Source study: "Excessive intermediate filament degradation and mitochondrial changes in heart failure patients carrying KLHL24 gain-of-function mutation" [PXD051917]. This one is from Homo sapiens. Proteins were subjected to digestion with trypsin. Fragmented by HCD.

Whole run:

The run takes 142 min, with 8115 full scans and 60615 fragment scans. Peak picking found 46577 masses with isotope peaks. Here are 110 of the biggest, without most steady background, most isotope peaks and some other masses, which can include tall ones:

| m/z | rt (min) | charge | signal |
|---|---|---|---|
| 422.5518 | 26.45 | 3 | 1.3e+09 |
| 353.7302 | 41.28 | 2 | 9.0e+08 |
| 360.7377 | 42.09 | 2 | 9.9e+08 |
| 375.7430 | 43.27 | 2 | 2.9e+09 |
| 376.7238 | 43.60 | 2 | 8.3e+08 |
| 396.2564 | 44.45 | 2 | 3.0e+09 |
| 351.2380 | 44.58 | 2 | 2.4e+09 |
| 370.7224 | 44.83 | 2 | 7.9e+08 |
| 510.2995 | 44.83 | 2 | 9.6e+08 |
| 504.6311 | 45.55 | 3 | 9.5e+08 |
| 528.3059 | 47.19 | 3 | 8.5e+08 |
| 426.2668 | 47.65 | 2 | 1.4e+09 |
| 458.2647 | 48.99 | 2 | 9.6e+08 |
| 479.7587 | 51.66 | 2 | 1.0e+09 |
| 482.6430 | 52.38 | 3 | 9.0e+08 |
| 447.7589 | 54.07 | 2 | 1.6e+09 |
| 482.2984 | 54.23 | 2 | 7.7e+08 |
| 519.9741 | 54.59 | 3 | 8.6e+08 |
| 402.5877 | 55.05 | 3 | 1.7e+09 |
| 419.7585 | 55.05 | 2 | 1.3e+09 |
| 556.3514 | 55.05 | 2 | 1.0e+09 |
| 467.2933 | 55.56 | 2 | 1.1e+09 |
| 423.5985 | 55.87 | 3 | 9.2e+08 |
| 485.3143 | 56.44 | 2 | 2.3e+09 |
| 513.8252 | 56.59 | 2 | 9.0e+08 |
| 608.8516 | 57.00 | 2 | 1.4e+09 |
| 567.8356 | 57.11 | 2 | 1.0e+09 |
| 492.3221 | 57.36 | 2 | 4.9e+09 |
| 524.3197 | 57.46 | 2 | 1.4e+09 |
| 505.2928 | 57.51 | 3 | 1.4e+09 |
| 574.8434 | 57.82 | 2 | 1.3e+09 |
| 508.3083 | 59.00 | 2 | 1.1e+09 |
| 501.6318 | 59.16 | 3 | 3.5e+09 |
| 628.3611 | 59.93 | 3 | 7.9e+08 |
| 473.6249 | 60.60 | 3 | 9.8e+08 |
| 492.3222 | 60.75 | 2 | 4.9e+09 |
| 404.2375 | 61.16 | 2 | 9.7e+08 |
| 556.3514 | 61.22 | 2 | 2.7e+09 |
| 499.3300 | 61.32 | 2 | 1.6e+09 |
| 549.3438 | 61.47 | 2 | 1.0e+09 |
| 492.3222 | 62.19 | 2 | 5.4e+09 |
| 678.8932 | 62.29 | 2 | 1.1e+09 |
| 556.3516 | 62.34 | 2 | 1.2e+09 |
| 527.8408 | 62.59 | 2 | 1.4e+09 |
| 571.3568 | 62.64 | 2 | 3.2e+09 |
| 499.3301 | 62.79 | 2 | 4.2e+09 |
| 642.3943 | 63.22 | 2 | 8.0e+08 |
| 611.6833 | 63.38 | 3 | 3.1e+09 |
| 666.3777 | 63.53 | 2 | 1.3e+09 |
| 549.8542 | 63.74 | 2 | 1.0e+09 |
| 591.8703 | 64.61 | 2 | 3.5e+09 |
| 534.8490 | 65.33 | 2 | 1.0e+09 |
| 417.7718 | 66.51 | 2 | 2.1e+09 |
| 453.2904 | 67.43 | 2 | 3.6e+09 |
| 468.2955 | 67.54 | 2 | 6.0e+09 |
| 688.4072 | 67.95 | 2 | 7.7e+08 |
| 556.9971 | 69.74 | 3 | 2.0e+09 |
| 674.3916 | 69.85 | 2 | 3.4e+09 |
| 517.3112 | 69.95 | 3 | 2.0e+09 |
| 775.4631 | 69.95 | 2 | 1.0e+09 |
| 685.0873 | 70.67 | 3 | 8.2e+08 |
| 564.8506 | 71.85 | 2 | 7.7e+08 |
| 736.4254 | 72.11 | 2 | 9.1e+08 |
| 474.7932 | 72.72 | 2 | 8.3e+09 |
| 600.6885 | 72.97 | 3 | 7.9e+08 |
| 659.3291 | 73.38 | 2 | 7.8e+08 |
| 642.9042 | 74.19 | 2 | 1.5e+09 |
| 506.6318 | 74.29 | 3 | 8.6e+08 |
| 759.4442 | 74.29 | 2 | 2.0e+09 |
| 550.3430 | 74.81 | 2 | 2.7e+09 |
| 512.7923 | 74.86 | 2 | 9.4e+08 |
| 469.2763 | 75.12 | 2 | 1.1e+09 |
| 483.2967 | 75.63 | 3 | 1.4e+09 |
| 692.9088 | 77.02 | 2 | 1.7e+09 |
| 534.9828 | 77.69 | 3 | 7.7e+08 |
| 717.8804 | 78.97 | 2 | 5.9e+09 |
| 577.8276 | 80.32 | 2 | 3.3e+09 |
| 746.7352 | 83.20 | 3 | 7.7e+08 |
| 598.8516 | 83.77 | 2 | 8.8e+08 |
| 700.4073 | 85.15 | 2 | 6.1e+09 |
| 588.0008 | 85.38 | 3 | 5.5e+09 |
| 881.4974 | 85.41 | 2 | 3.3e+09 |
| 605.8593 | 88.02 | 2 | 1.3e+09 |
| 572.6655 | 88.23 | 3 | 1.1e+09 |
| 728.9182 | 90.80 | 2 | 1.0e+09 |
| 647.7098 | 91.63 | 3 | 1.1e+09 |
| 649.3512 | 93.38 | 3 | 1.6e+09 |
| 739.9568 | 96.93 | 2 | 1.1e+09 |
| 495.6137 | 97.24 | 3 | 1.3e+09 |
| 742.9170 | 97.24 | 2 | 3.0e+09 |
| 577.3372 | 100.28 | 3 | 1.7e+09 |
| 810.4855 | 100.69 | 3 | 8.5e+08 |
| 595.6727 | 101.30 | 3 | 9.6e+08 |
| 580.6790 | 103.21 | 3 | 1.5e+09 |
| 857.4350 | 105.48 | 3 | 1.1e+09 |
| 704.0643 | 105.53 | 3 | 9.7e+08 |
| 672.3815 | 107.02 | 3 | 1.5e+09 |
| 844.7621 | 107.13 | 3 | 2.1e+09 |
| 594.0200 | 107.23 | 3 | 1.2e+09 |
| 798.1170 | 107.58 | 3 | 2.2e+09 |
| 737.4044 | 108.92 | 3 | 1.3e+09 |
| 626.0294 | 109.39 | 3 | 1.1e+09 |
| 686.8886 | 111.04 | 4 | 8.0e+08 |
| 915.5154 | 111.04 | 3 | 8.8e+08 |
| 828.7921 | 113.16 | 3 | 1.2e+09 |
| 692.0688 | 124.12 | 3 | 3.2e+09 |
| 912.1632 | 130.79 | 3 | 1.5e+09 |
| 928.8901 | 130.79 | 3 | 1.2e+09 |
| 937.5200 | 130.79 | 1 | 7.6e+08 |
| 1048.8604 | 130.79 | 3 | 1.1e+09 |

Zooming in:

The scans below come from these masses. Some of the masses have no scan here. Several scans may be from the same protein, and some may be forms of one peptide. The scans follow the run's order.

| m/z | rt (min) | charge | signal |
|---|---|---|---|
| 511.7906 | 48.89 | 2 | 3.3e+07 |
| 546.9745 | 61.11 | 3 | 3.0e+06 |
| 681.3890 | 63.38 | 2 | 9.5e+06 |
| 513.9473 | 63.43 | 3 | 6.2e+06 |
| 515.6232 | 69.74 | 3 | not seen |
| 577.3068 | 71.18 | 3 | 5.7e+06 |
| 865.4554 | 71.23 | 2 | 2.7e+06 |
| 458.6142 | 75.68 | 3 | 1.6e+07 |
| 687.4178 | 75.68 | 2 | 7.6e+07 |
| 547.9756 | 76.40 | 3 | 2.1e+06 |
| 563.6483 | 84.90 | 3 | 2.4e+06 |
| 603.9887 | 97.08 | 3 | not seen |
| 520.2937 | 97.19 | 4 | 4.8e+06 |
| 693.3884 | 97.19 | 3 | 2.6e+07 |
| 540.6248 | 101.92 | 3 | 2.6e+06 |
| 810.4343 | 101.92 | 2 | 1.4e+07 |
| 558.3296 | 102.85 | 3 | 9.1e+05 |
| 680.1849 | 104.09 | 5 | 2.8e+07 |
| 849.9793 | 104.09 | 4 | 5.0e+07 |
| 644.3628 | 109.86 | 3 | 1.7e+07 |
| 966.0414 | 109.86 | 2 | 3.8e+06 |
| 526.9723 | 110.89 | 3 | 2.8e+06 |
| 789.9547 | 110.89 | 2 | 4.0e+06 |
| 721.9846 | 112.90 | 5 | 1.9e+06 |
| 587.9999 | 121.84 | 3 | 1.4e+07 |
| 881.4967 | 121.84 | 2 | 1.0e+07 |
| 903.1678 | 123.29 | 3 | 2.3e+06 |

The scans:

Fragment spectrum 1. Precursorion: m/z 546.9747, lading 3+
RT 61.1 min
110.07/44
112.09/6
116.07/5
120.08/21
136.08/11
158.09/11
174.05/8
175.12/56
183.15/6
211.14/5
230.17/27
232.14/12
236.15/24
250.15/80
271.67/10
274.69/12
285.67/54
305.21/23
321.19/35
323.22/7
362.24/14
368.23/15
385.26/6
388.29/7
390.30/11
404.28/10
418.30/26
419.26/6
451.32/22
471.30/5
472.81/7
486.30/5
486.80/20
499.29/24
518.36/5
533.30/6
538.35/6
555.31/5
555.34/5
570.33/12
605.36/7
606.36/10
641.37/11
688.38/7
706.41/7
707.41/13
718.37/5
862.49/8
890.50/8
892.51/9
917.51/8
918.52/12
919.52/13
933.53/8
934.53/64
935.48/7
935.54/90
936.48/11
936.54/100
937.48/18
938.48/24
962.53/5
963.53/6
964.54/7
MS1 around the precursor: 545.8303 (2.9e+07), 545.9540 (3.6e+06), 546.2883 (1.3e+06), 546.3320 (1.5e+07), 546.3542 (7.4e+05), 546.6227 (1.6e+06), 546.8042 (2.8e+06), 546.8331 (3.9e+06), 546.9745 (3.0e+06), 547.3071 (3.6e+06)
Leading candidate: [TMTpro]-GHAAFTSDPK[TMTpro] (98%)
Ions assigned:
110.07,H immonium
120.08,F immonium
250.15,b2 2+
274.69,y2 2+
285.67,b3 2+
305.21,cleaved tag
321.19,b4 2+
362.24,b1
451.32,y1
471.30,a2
499.29,b2
570.33,b3
641.37,b4

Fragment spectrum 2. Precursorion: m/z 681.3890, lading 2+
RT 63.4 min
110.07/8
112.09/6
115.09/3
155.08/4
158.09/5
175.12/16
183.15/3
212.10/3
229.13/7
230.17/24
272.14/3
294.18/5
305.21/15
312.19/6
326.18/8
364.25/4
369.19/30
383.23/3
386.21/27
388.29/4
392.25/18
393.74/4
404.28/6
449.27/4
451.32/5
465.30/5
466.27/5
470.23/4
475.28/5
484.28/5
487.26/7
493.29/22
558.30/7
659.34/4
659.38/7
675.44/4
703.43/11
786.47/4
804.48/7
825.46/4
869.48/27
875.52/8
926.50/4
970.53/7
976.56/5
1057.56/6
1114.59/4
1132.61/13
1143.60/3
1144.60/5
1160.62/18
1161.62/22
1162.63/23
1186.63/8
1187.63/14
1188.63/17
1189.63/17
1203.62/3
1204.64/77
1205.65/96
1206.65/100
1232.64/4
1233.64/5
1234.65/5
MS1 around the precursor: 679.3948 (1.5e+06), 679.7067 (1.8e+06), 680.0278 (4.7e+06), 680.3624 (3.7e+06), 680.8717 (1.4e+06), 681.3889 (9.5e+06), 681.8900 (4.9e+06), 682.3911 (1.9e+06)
Leading candidate: [TMTpro]-STPLTATPGGR (99%)
Ions assigned:
112.09,R-NH3 immonium
158.09,y1-NH3
175.12,y1
212.10,internal PGG
272.14,y3-NH3
294.18,internal TPL-H2O
305.21,cleaved tag
312.19,internal TPL
364.25,a1
369.19,y4-NH3
383.23,internal PLTA
386.21,y4
392.25,b1
465.30,a2
470.23,y5-NH3
475.28,b2-H2O
484.28,internal PLTAT
487.26,y5
493.29,b2
558.30,y6
659.34,y7
675.44,a4
703.43,b4
786.47,b5-H2O
804.48,b5
869.48,y9
875.52,b6
970.53,y10
976.56,b7

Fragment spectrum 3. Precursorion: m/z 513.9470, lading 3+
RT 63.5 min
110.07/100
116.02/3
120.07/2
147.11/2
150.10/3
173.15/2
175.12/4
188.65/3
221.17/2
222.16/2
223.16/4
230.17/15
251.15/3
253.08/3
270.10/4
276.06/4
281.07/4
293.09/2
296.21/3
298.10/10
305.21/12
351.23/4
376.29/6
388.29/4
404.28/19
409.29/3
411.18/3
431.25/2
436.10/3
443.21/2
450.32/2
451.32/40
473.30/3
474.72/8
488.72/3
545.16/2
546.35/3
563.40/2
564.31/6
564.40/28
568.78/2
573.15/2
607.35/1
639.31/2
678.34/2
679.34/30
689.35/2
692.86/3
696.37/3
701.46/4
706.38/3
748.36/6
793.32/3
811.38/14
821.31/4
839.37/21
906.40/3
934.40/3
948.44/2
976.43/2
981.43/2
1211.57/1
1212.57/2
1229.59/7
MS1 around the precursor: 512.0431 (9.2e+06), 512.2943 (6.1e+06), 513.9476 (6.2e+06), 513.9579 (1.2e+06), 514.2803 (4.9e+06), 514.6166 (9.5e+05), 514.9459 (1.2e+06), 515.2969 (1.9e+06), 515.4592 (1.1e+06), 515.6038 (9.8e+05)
Leading candidate: unassigned

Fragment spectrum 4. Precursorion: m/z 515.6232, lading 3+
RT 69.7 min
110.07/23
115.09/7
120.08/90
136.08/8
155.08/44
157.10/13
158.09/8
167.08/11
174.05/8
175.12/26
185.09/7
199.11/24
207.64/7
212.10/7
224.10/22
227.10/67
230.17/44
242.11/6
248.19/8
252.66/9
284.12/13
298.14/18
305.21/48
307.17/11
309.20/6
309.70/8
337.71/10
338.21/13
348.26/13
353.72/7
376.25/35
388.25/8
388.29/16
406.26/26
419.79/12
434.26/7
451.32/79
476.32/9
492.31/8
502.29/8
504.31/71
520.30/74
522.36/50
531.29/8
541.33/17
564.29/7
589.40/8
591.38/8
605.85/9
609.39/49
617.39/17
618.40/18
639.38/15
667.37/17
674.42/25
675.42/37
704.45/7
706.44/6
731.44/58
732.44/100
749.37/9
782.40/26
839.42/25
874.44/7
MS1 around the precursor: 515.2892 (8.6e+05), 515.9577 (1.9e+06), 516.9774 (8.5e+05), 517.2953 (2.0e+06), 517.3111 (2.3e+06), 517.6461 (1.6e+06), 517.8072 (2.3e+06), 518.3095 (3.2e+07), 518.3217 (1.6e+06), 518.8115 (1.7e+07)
Leading candidate: [TMTpro]-TNFDGPSAK[TMTpro] (99%)
Ions assigned:
120.08,F immonium
224.10,internal GPS-H2O
242.11,internal GPS
305.21,cleaved tag
353.72,y4 2+
406.26,b1
451.32,y1
492.31,a2
502.29,b2-H2O
520.30,b2
522.36,y2
591.38,y3-H2O
609.39,y3
639.38,a3
667.37,b3
706.44,y4
782.40,b4
839.42,b5

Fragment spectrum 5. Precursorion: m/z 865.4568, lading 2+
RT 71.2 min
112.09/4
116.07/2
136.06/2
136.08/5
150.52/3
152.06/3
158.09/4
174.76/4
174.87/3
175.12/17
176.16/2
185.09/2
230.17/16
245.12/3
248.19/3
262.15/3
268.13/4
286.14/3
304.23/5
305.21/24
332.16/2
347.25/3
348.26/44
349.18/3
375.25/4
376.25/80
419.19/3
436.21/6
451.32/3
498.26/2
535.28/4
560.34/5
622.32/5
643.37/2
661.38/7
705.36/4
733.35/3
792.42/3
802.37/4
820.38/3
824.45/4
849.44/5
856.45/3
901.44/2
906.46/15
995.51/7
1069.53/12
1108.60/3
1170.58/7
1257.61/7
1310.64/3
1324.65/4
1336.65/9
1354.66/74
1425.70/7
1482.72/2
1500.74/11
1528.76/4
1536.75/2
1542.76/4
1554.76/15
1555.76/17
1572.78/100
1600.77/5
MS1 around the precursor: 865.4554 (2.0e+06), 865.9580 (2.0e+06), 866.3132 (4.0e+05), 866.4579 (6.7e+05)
Leading candidate: [TMTpro]-APSTYGGGLSVSSSR (99%)
Ions assigned:
112.09,R-NH3 immonium
136.08,Y immonium
158.09,y1-NH3
175.12,y1
185.09,internal PS
245.12,y2-NH3
262.15,y2
268.13,internal PST-H2O
286.14,internal PST
305.21,cleaved tag
332.16,y3-NH3
348.26,a1
349.18,y3
376.25,b1
419.19,y4-NH3
436.21,y4
535.28,y5
560.34,b3
622.32,y6
643.37,b4-H2O
661.38,b4
792.42,y8
824.45,b5
849.44,y9
856.45,prec-H2O 2+
906.46,y10
995.51,b8
1069.53,y11
1108.60,b9
1170.58,y12
1257.61,y13
1336.65,y14-H2O
1354.66,y14

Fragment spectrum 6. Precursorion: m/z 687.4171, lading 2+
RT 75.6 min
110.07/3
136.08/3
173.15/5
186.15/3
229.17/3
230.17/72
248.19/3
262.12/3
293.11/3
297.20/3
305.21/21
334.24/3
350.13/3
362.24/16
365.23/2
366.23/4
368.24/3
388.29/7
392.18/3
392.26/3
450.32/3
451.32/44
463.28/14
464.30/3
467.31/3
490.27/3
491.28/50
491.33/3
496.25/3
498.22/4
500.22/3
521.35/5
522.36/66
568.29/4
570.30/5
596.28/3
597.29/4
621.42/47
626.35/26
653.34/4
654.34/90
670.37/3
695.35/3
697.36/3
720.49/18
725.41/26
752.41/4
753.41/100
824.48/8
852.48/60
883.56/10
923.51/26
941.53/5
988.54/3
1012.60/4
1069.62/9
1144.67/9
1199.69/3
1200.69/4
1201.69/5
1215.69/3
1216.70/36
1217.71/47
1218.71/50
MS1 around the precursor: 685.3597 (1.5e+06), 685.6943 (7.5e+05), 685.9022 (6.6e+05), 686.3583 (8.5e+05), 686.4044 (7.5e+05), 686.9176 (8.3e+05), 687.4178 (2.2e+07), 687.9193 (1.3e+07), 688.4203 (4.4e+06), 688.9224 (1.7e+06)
Leading candidate: [TMTpro]-GEYVVAK[TMTpro] (99%)
Ions assigned:
136.08,Y immonium
293.11,internal EY
305.21,cleaved tag
334.24,a1
362.24,b1
392.18,internal EYV
451.32,y1
463.28,a2
491.28,b2
522.36,y2
621.42,y3
626.35,a3
654.34,b3
720.49,y4
725.41,a4
753.41,b4
824.48,a5
852.48,b5
883.56,y5
923.51,b6
1012.60,y6

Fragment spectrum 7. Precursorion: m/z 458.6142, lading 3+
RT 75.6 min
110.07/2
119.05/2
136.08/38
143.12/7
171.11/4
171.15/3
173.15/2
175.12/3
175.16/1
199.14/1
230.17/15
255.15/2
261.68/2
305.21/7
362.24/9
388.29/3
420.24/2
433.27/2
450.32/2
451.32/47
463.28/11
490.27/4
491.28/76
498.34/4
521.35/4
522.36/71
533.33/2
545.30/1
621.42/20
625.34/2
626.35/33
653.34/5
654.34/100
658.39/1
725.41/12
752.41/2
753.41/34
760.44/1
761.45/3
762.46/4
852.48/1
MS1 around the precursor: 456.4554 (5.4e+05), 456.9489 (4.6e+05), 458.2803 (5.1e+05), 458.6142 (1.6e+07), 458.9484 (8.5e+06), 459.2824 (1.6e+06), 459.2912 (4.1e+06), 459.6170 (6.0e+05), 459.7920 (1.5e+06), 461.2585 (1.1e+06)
Same neutral mass as scan 6, at another charge and at about the same time. The peaks in common include that scan's b1, b2, b3, b4, b5, y1, y2 and y3.
Leading candidate: [TMTpro]-GEYVVAK[TMTpro] (99%)
Ions assigned:
136.08,Y immonium
143.12,internal VA-CO
171.11,internal VA
171.15,internal VV-CO
199.14,internal VV
261.68,y2 2+
305.21,cleaved tag
362.24,b1
451.32,y1
463.28,a2
491.28,b2
522.36,y2
621.42,y3
626.35,a3
654.34,b3
725.41,a4
753.41,b4
852.48,b5

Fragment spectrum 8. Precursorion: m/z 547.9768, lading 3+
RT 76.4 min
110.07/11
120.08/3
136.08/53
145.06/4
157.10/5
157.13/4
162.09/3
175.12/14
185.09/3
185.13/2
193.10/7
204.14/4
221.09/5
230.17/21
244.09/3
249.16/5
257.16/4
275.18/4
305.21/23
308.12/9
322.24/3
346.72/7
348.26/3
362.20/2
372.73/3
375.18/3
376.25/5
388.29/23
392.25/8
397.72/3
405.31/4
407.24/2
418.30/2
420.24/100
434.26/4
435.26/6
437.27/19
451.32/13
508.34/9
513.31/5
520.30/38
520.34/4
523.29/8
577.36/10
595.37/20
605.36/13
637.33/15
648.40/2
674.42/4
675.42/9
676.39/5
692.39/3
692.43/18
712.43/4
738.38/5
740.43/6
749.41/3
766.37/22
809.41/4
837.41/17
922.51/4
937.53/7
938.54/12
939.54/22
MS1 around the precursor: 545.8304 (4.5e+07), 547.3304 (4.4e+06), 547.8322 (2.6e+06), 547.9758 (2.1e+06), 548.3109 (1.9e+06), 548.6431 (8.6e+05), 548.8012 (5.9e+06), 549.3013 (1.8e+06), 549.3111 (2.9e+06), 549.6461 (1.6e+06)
Leading candidate: [TMTpro]-SMNEAIPSGK[TMTpro] (99%)
Ions assigned:
305.21,cleaved tag
346.72,y4 2+
392.25,b1
451.32,y1
508.34,y2
523.29,b2
577.36,y3-H2O
595.37,y3
637.33,b3
674.42,y4-H2O
692.43,y4
738.38,a4
766.37,b4
809.41,a5
837.41,b5

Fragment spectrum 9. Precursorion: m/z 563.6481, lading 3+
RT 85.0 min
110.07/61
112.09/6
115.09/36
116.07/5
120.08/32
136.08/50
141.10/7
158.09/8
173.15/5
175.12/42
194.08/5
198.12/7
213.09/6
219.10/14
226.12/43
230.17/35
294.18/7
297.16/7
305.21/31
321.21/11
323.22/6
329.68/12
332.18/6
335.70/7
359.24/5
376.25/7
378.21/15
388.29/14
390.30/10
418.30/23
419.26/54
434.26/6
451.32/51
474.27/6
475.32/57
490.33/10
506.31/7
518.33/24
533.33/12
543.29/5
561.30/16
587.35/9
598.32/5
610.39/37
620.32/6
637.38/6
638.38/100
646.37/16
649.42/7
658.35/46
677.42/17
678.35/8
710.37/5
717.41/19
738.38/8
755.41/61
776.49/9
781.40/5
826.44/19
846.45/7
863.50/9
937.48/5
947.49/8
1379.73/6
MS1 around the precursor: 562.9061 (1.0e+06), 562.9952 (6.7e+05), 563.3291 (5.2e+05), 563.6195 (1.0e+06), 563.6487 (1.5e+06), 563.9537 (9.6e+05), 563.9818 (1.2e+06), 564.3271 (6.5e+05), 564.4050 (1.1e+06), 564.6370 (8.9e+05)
Leading candidate: [TMTpro]-LGYPQAPPSGLER (99%)
Ions assigned:
112.09,R-NH3 immonium
136.08,Y immonium
158.09,y1-NH3
175.12,y1
198.12,internal PQ-CO
226.12,internal PQ
297.16,internal PQA
305.21,cleaved tag
329.68,y6 2+
378.21,y7 2+
390.30,a1
418.30,b1
474.27,y4
475.32,b2
543.29,y5-H2O
561.30,y5
610.39,a3
638.38,b3
658.35,y6
738.38,y7-NH3
755.41,y7
826.44,y8
863.50,b5
937.48,y9-NH3

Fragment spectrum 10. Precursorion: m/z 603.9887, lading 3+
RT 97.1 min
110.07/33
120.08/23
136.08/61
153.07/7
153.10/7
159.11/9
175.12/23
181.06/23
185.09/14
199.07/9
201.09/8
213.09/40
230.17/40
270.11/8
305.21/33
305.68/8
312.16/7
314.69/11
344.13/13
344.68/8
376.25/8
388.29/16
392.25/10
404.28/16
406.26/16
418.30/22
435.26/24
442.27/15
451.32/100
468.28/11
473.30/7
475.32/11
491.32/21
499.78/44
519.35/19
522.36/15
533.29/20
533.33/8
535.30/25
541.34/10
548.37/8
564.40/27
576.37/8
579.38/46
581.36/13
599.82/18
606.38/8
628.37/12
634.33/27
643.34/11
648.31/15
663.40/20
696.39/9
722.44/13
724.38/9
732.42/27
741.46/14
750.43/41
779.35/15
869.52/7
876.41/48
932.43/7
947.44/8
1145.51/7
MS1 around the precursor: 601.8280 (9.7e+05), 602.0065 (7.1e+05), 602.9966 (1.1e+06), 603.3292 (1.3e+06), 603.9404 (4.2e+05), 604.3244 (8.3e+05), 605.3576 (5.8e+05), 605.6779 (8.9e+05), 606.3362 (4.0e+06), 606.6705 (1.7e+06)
Leading candidate: [TMTpro]-TLSGSIAPMDVC[Carbamidomethyl]VR (99%)
Ions assigned:
175.12,y1
305.21,cleaved tag
344.13,internal PMD
406.26,b1
519.35,b2
533.29,y4
606.38,b3
648.31,y5
663.40,b4
722.44,a5
732.42,b5-H2O
750.43,b5
779.35,y6
876.41,y7
947.44,y8

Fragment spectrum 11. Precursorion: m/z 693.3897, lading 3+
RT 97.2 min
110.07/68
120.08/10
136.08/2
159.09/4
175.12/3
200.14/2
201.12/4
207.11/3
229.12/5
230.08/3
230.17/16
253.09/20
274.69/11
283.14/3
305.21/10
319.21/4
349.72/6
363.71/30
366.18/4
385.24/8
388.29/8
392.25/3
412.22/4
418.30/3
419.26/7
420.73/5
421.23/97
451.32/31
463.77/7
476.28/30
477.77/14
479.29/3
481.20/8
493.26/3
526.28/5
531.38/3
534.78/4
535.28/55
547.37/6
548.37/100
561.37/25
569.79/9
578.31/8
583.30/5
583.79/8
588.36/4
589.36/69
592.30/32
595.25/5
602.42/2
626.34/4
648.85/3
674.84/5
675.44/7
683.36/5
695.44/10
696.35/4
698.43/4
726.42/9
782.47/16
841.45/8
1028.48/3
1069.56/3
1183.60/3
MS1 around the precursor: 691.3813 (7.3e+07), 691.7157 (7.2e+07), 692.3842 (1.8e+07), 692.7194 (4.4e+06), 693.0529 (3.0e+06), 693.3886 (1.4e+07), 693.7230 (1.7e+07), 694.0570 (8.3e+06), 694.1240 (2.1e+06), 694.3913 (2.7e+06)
Leading candidate: [TMTpro]-NGIHDLDNISFPK[TMTpro] (99%)
Ions assigned:
110.07,H immonium
120.08,F immonium
201.12,internal IS
229.12,internal DL
230.08,internal DN
253.09,internal HD
274.69,y2 2+
305.21,cleaved tag
363.71,b4 2+
366.18,internal IHD
412.22,b5-H2O 2+
419.26,b1
421.23,b5 2+
451.32,y1
476.28,b2
477.77,b6 2+
481.20,internal HDLD
526.28,b7-H2O 2+
535.28,b7 2+
548.37,y2
561.37,a3
583.30,b8-H2O 2+
583.79,b8-NH3 2+
589.36,b3
592.30,b8 2+
648.85,b9 2+
683.36,b10-H2O 2+
695.44,y3
698.43,a4
726.42,b4
782.47,y4
841.45,b5
1069.56,b7
1183.60,b8

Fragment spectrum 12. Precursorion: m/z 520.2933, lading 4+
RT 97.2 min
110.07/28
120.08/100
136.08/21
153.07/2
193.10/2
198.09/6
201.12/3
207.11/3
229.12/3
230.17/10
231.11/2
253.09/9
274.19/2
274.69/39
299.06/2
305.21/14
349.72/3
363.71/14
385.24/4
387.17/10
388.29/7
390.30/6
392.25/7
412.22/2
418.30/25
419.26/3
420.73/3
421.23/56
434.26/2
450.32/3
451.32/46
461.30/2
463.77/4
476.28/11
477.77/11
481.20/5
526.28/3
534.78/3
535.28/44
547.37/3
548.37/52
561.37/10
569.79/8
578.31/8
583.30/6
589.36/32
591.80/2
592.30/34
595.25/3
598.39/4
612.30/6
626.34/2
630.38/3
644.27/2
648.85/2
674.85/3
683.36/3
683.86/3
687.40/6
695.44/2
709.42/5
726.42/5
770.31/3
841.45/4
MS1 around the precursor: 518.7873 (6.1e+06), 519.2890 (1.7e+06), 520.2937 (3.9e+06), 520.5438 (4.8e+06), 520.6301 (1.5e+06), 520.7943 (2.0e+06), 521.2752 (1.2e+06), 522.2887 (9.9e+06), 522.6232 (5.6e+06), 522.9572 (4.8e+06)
Same neutral mass as scan 11, in a different charge state and at about the same time. The peaks in common include that scan's b6 2+, b7 2+, b8 2+, b9 2+, y1, y2, y2 2+ and y3.
Leading candidate: [TMTpro]-NGIHDLDNISFPK[TMTpro] (99%)
Ions assigned:
110.07,H immonium
120.08,F immonium
201.12,internal IS
229.12,internal DL
253.09,internal HD
274.69,y2 2+
305.21,cleaved tag
363.71,b4 2+
412.22,b5-H2O 2+
419.26,b1
421.23,b5 2+
451.32,y1
476.28,b2
477.77,b6 2+
481.20,internal HDLD
526.28,b7-H2O 2+
535.28,b7 2+
548.37,y2
561.37,a3
583.30,b8-H2O 2+
589.36,b3
592.30,b8 2+
648.85,b9 2+
683.36,b10-H2O 2+
683.86,b10-H2O 2+ iso1
695.44,y3
726.42,b4
841.45,b5

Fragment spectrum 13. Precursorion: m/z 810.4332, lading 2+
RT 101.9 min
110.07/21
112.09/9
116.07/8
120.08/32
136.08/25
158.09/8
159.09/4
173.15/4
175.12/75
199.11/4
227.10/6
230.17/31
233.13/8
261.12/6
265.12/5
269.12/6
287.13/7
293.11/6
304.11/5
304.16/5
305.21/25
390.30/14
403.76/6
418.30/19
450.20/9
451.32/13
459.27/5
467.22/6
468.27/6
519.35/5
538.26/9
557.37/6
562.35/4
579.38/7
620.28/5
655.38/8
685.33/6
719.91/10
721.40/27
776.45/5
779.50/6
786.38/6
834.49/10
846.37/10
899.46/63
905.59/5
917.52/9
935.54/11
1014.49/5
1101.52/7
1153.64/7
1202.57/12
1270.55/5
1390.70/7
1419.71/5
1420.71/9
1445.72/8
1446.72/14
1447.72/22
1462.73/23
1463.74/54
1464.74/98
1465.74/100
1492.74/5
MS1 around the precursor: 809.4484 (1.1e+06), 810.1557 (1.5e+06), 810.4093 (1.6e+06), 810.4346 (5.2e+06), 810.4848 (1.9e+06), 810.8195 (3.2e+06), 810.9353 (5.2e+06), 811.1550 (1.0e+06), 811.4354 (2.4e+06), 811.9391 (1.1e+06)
Leading candidate: [TMTpro]-LTSDLTFAYER (99%)
Ions assigned:
112.09,R-NH3 immonium
120.08,F immonium
136.08,Y immonium
158.09,y1-NH3
175.12,y1
287.13,y2-NH3
304.11,internal TSD
304.16,y2
305.21,cleaved tag
390.30,a1
418.30,b1
450.20,y3-NH3
467.22,y3
519.35,b2
538.26,y4
685.33,y5
721.40,b4
786.38,y6
834.49,b5
899.46,y7
917.52,b6-H2O
935.54,b6
1014.49,y8
1101.52,y9
1153.64,b8
1202.57,y10

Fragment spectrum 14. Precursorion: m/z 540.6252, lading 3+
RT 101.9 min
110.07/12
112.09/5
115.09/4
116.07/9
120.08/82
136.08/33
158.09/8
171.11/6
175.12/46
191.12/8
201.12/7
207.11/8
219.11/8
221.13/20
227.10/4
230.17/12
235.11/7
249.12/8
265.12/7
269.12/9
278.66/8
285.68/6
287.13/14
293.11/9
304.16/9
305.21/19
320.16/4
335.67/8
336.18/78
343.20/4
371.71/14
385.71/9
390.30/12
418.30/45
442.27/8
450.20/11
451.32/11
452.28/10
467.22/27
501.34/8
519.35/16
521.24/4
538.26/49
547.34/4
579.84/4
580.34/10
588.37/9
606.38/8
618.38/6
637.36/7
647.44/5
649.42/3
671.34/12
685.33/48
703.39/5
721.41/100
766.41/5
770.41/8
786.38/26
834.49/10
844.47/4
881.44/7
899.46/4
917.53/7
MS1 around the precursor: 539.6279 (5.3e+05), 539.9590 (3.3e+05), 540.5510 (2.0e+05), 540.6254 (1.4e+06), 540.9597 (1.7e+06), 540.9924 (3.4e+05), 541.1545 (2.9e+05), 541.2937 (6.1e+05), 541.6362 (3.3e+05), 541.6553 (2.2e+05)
Same neutral mass as scan 13, at another charge and at about the same time. Recurring here: scan 13's b5, y1, y2, y3, y4, y5, y6 and y7.
Leading candidate: [TMTpro]-LTSDLTFAYER (99%)
Ions assigned:
112.09,R-NH3 immonium
120.08,F immonium
136.08,Y immonium
158.09,y1-NH3
175.12,y1
191.12,internal FA-CO
207.11,internal AY-CO
219.11,internal FA
221.13,internal TF-CO
235.11,internal AY
249.12,internal TF
265.12,internal YE-CO
287.13,y2-NH3
293.11,internal YE
304.16,y2
305.21,cleaved tag
320.16,internal TFA
390.30,a1
418.30,b1
450.20,y3-NH3
467.22,y3
501.34,b2-H2O
519.35,b2
521.24,y4-NH3
538.26,y4
588.37,b3-H2O
606.38,b3
685.33,y5
703.39,b4-H2O
721.41,b4
786.38,y6
834.49,b5
899.46,y7
917.53,b6-H2O

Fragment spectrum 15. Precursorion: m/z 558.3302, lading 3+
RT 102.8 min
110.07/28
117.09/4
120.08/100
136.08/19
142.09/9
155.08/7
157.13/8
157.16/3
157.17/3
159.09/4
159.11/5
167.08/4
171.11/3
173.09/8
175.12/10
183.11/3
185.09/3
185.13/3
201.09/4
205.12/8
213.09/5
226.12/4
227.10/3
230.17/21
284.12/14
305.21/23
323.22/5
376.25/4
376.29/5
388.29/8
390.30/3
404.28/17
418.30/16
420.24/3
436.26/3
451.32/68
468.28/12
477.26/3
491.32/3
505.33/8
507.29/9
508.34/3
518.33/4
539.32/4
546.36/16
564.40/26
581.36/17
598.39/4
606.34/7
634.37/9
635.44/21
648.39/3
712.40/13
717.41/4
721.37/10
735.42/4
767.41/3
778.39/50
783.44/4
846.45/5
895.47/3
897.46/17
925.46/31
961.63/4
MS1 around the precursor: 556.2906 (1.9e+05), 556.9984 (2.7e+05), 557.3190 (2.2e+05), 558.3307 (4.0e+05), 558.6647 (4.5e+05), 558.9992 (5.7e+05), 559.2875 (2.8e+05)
Leading candidate: [TMTpro]-VSDDGFIAIK[TMTpro] (99%)
Ions assigned:
120.08,F immonium
157.13,internal IA-CO
185.13,internal IA
305.21,cleaved tag
376.29,a1
404.28,b1
451.32,y1
491.32,b2
564.40,y2
606.34,b3
635.44,y3
721.37,b4
778.39,b5
897.46,a6
925.46,b6

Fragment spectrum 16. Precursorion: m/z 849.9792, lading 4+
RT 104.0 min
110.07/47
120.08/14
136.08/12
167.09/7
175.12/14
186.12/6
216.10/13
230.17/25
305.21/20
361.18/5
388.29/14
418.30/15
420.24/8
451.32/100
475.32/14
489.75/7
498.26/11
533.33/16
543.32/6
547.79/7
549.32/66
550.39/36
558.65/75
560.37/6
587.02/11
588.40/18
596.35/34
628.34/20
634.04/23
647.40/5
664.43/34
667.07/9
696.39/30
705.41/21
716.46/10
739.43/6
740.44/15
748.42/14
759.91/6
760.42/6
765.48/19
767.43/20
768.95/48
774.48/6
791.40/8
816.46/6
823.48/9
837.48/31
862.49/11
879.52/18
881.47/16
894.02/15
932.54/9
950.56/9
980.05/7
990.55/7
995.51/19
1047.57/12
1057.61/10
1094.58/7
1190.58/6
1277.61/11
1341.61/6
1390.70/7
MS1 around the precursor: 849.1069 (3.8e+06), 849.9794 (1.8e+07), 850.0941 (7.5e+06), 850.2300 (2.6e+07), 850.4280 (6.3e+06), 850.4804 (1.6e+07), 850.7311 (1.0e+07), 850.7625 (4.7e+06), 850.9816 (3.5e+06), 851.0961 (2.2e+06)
Leading candidate: [TMTpro]-LGIQTDDK[TMTpro]GHIIVDEFQNTNVK[TMTpro] (99%)
Ions assigned:
110.07,H immonium
120.08,F immonium
216.10,internal NT
305.21,cleaved tag
418.30,b1
451.32,y1
475.32,b2
550.39,y2
558.65,b10 3+
588.40,b3
596.35,b11 3+
634.04,b12 3+
647.40,y3-NH3
664.43,y3
667.07,b13 3+
705.41,b14 3+
716.46,b4
740.44,b8 2+
748.42,b15 3+
765.48,y4
768.95,b9 2+
837.48,b10 2+
879.52,y5
894.02,b11 2+
932.54,b6
950.56,b12 2+
990.55,y6-NH3
1047.57,b7
1057.61,b14 2+
Another precursor seems to contribute: [TMTpro]-DLYANNVLSGGTTM[Oxidation]YPGIADR, 3+, precursor 850.09. Ions: y1 175.12, y3 361.18, b2 533.33, y6 628.34, b3 696.39, b4 767.43, y7 791.40, b5 881.47, b6 995.51, b7 1094.58, y13 1341.61

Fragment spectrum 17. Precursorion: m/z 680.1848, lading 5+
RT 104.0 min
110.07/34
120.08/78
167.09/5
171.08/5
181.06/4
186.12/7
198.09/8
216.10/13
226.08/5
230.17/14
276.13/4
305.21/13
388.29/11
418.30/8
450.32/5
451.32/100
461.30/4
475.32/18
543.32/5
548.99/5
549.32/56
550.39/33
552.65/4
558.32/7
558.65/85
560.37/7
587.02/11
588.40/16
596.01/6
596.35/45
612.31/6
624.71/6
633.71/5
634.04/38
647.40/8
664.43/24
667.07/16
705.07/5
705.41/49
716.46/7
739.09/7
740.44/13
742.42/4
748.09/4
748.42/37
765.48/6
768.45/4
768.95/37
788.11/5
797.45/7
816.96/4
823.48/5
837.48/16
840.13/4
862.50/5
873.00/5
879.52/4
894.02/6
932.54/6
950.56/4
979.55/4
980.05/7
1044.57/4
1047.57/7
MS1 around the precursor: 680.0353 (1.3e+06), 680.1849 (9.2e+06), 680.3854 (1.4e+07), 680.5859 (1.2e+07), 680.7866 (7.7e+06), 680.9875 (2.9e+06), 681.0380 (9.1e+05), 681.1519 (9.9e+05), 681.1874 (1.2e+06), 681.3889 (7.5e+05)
Same neutral mass as scan 16, in a different charge state and at about the same time. Shared peaks include scan 16's b13 3+, b14 3+, b15 3+, y1, y2, y3, y4 and y5.
Leading candidate: [TMTpro]-LGIQTDDK[TMTpro]GHIIVDEFQNTNVK[TMTpro] (99%)
Ions assigned:
110.07,H immonium
120.08,F immonium
198.09,internal NT-H2O
216.10,internal NT
276.13,internal FQ
305.21,cleaved tag
418.30,b1
451.32,y1
475.32,b2
550.39,y2
558.65,b10 3+
588.40,b3
596.35,b11 3+
634.04,b12 3+
647.40,y3-NH3
664.43,y3
667.07,b13 3+
705.41,b14 3+
716.46,b4
740.44,b8 2+
742.42,internal DK[TMTpro]GH
748.42,b15 3+
765.48,y4
768.95,b9 2+
797.45,b16 3+
837.48,b10 2+
840.13,b17 3+
879.52,y5
894.02,b11 2+
932.54,b6
950.56,b12 2+
1047.57,b7

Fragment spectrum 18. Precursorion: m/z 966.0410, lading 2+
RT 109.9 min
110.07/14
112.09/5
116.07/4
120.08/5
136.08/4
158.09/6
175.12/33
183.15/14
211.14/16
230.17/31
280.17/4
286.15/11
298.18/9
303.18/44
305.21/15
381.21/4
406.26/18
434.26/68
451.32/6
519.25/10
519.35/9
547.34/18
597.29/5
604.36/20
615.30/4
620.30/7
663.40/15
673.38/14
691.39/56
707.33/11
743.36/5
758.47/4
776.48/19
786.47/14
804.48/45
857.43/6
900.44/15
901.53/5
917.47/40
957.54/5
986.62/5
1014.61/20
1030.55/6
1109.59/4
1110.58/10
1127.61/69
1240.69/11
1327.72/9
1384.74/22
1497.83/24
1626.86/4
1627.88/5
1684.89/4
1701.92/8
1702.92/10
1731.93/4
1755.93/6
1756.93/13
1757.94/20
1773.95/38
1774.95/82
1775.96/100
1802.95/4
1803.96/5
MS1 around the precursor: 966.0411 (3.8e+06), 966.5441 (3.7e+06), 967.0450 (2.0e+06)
Leading candidate: [TMTpro]-ELGSLPLPLSTSEQR (99%)
Ions assigned:
112.09,R-NH3 immonium
158.09,y1-NH3
175.12,y1
183.15,internal LP-CO
211.14,internal LP
280.17,internal SLP-H2O
286.15,y2-NH3
298.18,internal SLP
303.18,y2
305.21,cleaved tag
406.26,a1
434.26,b1
519.25,y4
519.35,a2
547.34,b2
604.36,b3
615.30,internal PLSTSE
620.30,y5
663.40,a4
673.38,b4-H2O
691.39,b4
707.33,y6
776.48,a5
786.47,b5-H2O
804.48,b5
900.44,y8-NH3
901.53,b6
917.47,y8
986.62,a7
1014.61,b7
1030.55,y9
1109.59,y10-H2O
1110.58,y10-NH3
1127.61,y10
1240.69,y11
1327.72,y12
1384.74,y13
1497.83,y14

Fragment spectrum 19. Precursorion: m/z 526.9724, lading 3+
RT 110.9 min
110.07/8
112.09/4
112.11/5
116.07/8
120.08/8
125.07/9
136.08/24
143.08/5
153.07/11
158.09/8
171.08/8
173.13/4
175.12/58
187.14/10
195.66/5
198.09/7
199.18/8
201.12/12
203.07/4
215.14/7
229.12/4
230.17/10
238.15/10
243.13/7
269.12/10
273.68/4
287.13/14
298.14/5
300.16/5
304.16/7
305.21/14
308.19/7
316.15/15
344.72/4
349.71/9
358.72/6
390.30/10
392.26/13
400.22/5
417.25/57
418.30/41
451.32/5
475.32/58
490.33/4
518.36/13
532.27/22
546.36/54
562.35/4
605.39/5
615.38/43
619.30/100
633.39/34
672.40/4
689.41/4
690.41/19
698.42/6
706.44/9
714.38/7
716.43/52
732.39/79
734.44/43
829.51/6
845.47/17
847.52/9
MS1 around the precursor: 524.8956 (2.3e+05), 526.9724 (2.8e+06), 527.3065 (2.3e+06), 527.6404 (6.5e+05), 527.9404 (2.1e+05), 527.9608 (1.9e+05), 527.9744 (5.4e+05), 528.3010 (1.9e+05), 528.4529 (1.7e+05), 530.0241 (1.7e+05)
Leading candidate: [TMTpro]-IGASTLLSDIER (99%)
Ions assigned:
112.09,R-NH3 immonium
158.09,y1-NH3
173.13,internal LS-CO
175.12,y1
187.14,internal TL-CO
201.12,internal LS
203.07,internal SD
215.14,internal TL
229.12,internal DI
243.13,internal IE
287.13,y2-NH3
298.14,internal LSD-H2O
304.16,y2
305.21,cleaved tag
316.15,internal LSD
390.30,a1
400.22,y3-NH3
417.25,y3
418.30,b1
475.32,b2
518.36,a3
532.27,y4
546.36,b3
605.39,a4
615.38,b4-H2O
619.30,y5
633.39,b4
706.44,a5
714.38,y6-H2O
716.43,b5-H2O
732.39,y6
734.44,b5
829.51,b6-H2O
845.47,y7
847.52,b6

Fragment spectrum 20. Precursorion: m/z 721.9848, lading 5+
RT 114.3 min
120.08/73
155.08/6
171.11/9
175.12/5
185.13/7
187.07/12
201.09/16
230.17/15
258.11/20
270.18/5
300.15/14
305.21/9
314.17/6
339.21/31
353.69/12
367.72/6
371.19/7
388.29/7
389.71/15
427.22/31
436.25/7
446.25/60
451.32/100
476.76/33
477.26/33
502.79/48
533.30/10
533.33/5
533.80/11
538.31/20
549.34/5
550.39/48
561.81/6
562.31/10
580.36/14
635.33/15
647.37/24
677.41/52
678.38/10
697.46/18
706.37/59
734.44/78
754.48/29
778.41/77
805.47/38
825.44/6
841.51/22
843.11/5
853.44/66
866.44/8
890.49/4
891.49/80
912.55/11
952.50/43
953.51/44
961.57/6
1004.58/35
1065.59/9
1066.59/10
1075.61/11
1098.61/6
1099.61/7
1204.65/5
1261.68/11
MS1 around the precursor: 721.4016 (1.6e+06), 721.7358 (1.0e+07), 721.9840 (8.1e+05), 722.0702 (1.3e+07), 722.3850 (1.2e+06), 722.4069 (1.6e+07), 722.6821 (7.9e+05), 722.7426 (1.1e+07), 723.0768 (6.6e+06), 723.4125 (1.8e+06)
Leading candidate: none found

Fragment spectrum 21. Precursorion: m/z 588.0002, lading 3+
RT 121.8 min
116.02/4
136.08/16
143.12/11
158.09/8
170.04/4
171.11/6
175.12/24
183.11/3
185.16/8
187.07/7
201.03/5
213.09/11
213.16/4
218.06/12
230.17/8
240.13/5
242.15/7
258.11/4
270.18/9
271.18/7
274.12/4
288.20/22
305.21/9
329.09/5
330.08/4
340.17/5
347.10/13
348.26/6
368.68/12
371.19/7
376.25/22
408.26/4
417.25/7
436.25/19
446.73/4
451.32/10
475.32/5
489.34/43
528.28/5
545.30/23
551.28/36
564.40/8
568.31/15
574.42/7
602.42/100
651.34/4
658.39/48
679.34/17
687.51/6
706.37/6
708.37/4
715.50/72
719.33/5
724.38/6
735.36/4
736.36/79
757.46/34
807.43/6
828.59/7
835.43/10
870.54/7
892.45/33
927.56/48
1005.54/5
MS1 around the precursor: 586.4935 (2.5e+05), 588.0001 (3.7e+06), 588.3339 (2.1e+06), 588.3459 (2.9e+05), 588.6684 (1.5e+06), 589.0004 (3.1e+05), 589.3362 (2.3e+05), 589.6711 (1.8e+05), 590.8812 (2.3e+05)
Leading candidate: [TMTpro]-MDQGVGLVLQELR (99%)
Ions assigned:
143.12,internal GL-CO
158.09,y1-NH3
171.11,internal GL
175.12,y1
185.16,internal LV-CO
213.16,internal LV
242.15,internal LQ
258.11,internal QE
270.18,internal VGL
271.18,y2-NH3
288.20,y2
305.21,cleaved tag
371.19,internal LQE
408.26,a1
417.25,y3
436.25,b1
528.28,y4-NH3
545.30,y4
551.28,b2
651.34,a3
658.39,y5
679.34,b3
708.37,a4
719.33,b4-NH3
736.36,b4
757.46,y6
807.43,a5
835.43,b5
870.54,y7
892.45,b6
927.56,y8
1005.54,b7

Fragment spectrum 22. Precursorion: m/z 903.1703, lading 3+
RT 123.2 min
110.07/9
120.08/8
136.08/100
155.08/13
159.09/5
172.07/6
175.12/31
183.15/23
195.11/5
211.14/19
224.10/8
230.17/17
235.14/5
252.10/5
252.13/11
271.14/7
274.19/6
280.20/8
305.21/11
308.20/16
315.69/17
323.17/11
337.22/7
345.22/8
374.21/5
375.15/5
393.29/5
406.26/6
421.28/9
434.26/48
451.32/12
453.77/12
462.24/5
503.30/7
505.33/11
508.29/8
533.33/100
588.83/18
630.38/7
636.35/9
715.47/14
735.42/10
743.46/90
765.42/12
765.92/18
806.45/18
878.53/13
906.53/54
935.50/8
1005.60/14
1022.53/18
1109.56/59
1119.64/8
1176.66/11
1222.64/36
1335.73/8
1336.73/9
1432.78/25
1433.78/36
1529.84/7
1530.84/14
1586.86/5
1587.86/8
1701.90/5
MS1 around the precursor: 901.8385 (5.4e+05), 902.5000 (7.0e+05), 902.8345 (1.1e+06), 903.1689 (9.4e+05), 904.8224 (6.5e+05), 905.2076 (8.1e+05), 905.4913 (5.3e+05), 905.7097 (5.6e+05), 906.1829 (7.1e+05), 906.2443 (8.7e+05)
Leading candidate: [TMTpro]-EVPLYVNGPPIISSEAVQYAVR via the M+2 peak (99%)
Ions assigned:
136.08,Y immonium
155.08,internal GP
172.07,internal NG
175.12,y1
183.15,internal PL-CO
195.11,internal PP
211.14,internal PL
252.13,internal GPP
271.14,internal VNG
274.19,y2
305.21,cleaved tag
308.20,internal PPI
345.22,y3
374.21,internal PLY
375.15,internal SSEA
406.26,a1
421.28,internal PPII
434.26,b1
462.24,internal AVQY
505.33,a2
508.29,y4
533.33,b2
630.38,b3
636.35,y5
715.47,a4
735.42,y6
743.46,b4
765.42,y14 2+
765.92,y14 2+ iso1
806.45,y7
878.53,a5
906.53,b5
935.50,y8
1005.60,b6
1022.53,y9
1109.56,y10
1119.64,b7
1176.66,b8
1222.64,y11
1335.73,y12
1336.73,y12 iso1
1432.78,y13
1433.78,y13 iso1
1529.84,y14
1530.84,y14 iso1
1586.86,y15
1587.86,y15 iso1

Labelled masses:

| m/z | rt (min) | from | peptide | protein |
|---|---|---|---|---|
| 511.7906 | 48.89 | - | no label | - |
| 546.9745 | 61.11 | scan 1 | [TMTpro]-GHAAFTSDPK[TMTpro] | GSR |
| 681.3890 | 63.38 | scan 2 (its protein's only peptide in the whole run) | [TMTpro]-STPLTATPGGR | VTI1B (rests on one peptide) |
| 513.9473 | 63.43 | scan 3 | no label | - |
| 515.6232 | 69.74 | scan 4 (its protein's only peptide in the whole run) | [TMTpro]-TNFDGPSAK[TMTpro] | GON7 (rests on one peptide) |
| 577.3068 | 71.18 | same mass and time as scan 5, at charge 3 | [TMTpro]-APSTYGGGLSVSSSR | KRT14 (or a close relative) |
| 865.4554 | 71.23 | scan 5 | [TMTpro]-APSTYGGGLSVSSSR | KRT14 (or a close relative) |
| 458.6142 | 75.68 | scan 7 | [TMTpro]-GEYVVAK[TMTpro] | NDUFS7 |
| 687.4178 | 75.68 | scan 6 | [TMTpro]-GEYVVAK[TMTpro] | NDUFS7 |
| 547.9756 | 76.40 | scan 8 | [TMTpro]-SMNEAIPSGK[TMTpro] | KIRREL1 |
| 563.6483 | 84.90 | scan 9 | [TMTpro]-LGYPQAPPSGLER | KIRREL1 |
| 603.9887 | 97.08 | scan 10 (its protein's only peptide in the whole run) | [TMTpro]-TLSGSIAPMDVC[Carbamidomethyl]VR | AMDHD2 (rests on one peptide) |
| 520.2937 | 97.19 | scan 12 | [TMTpro]-NGIHDLDNISFPK[TMTpro] | PSMB2 |
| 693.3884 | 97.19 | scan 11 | [TMTpro]-NGIHDLDNISFPK[TMTpro] | PSMB2 |
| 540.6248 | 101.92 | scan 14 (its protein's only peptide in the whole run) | [TMTpro]-LTSDLTFAYER | HEXA (rests on one peptide) |
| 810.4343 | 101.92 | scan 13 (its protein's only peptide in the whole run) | [TMTpro]-LTSDLTFAYER | HEXA (rests on one peptide) |
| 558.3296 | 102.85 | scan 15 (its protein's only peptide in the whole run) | [TMTpro]-VSDDGFIAIK[TMTpro] | PRODH (rests on one peptide) |
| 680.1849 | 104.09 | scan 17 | [TMTpro]-LGIQTDDK[TMTpro]GHIIVDEFQNTNVK[TMTpro] | GSR |
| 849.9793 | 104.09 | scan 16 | [TMTpro]-LGIQTDDK[TMTpro]GHIIVDEFQNTNVK[TMTpro] | GSR |
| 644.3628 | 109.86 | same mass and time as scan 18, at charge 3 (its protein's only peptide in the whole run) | [TMTpro]-ELGSLPLPLSTSEQR | STX12 (rests on one peptide) |
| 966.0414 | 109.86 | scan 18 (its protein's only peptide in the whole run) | [TMTpro]-ELGSLPLPLSTSEQR | STX12 (rests on one peptide) |
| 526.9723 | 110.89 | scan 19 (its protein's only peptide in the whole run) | [TMTpro]-IGASTLLSDIER | DERA (rests on one peptide) |
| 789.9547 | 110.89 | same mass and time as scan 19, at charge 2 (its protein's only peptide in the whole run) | [TMTpro]-IGASTLLSDIER | DERA (rests on one peptide) |
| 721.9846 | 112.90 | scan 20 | no label | - |
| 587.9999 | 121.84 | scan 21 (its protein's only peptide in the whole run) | [TMTpro]-MDQGVGLVLQELR | SGSH (rests on one peptide) |
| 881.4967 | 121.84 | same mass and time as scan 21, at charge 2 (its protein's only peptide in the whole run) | [TMTpro]-MDQGVGLVLQELR | SGSH (rests on one peptide) |
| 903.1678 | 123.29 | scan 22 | [TMTpro]-EVPLYVNGPPIISSEAVQYAVR via the M+2 peak | KIRREL1 |

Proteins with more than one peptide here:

- Scans 1, 16 and 17: 2 peptides of Glutathione reductase, mitochondrial (GSR, P00390). These scans cover residues 172-181 and 347-368 of its 522 residues.
- Scans 8, 9 and 22: 3 peptides of Kin of IRRE-like protein 1 (KIRREL1, Q96J84). These scans cover residues 202-211, 384-405 and 706-718 of its 757 residues.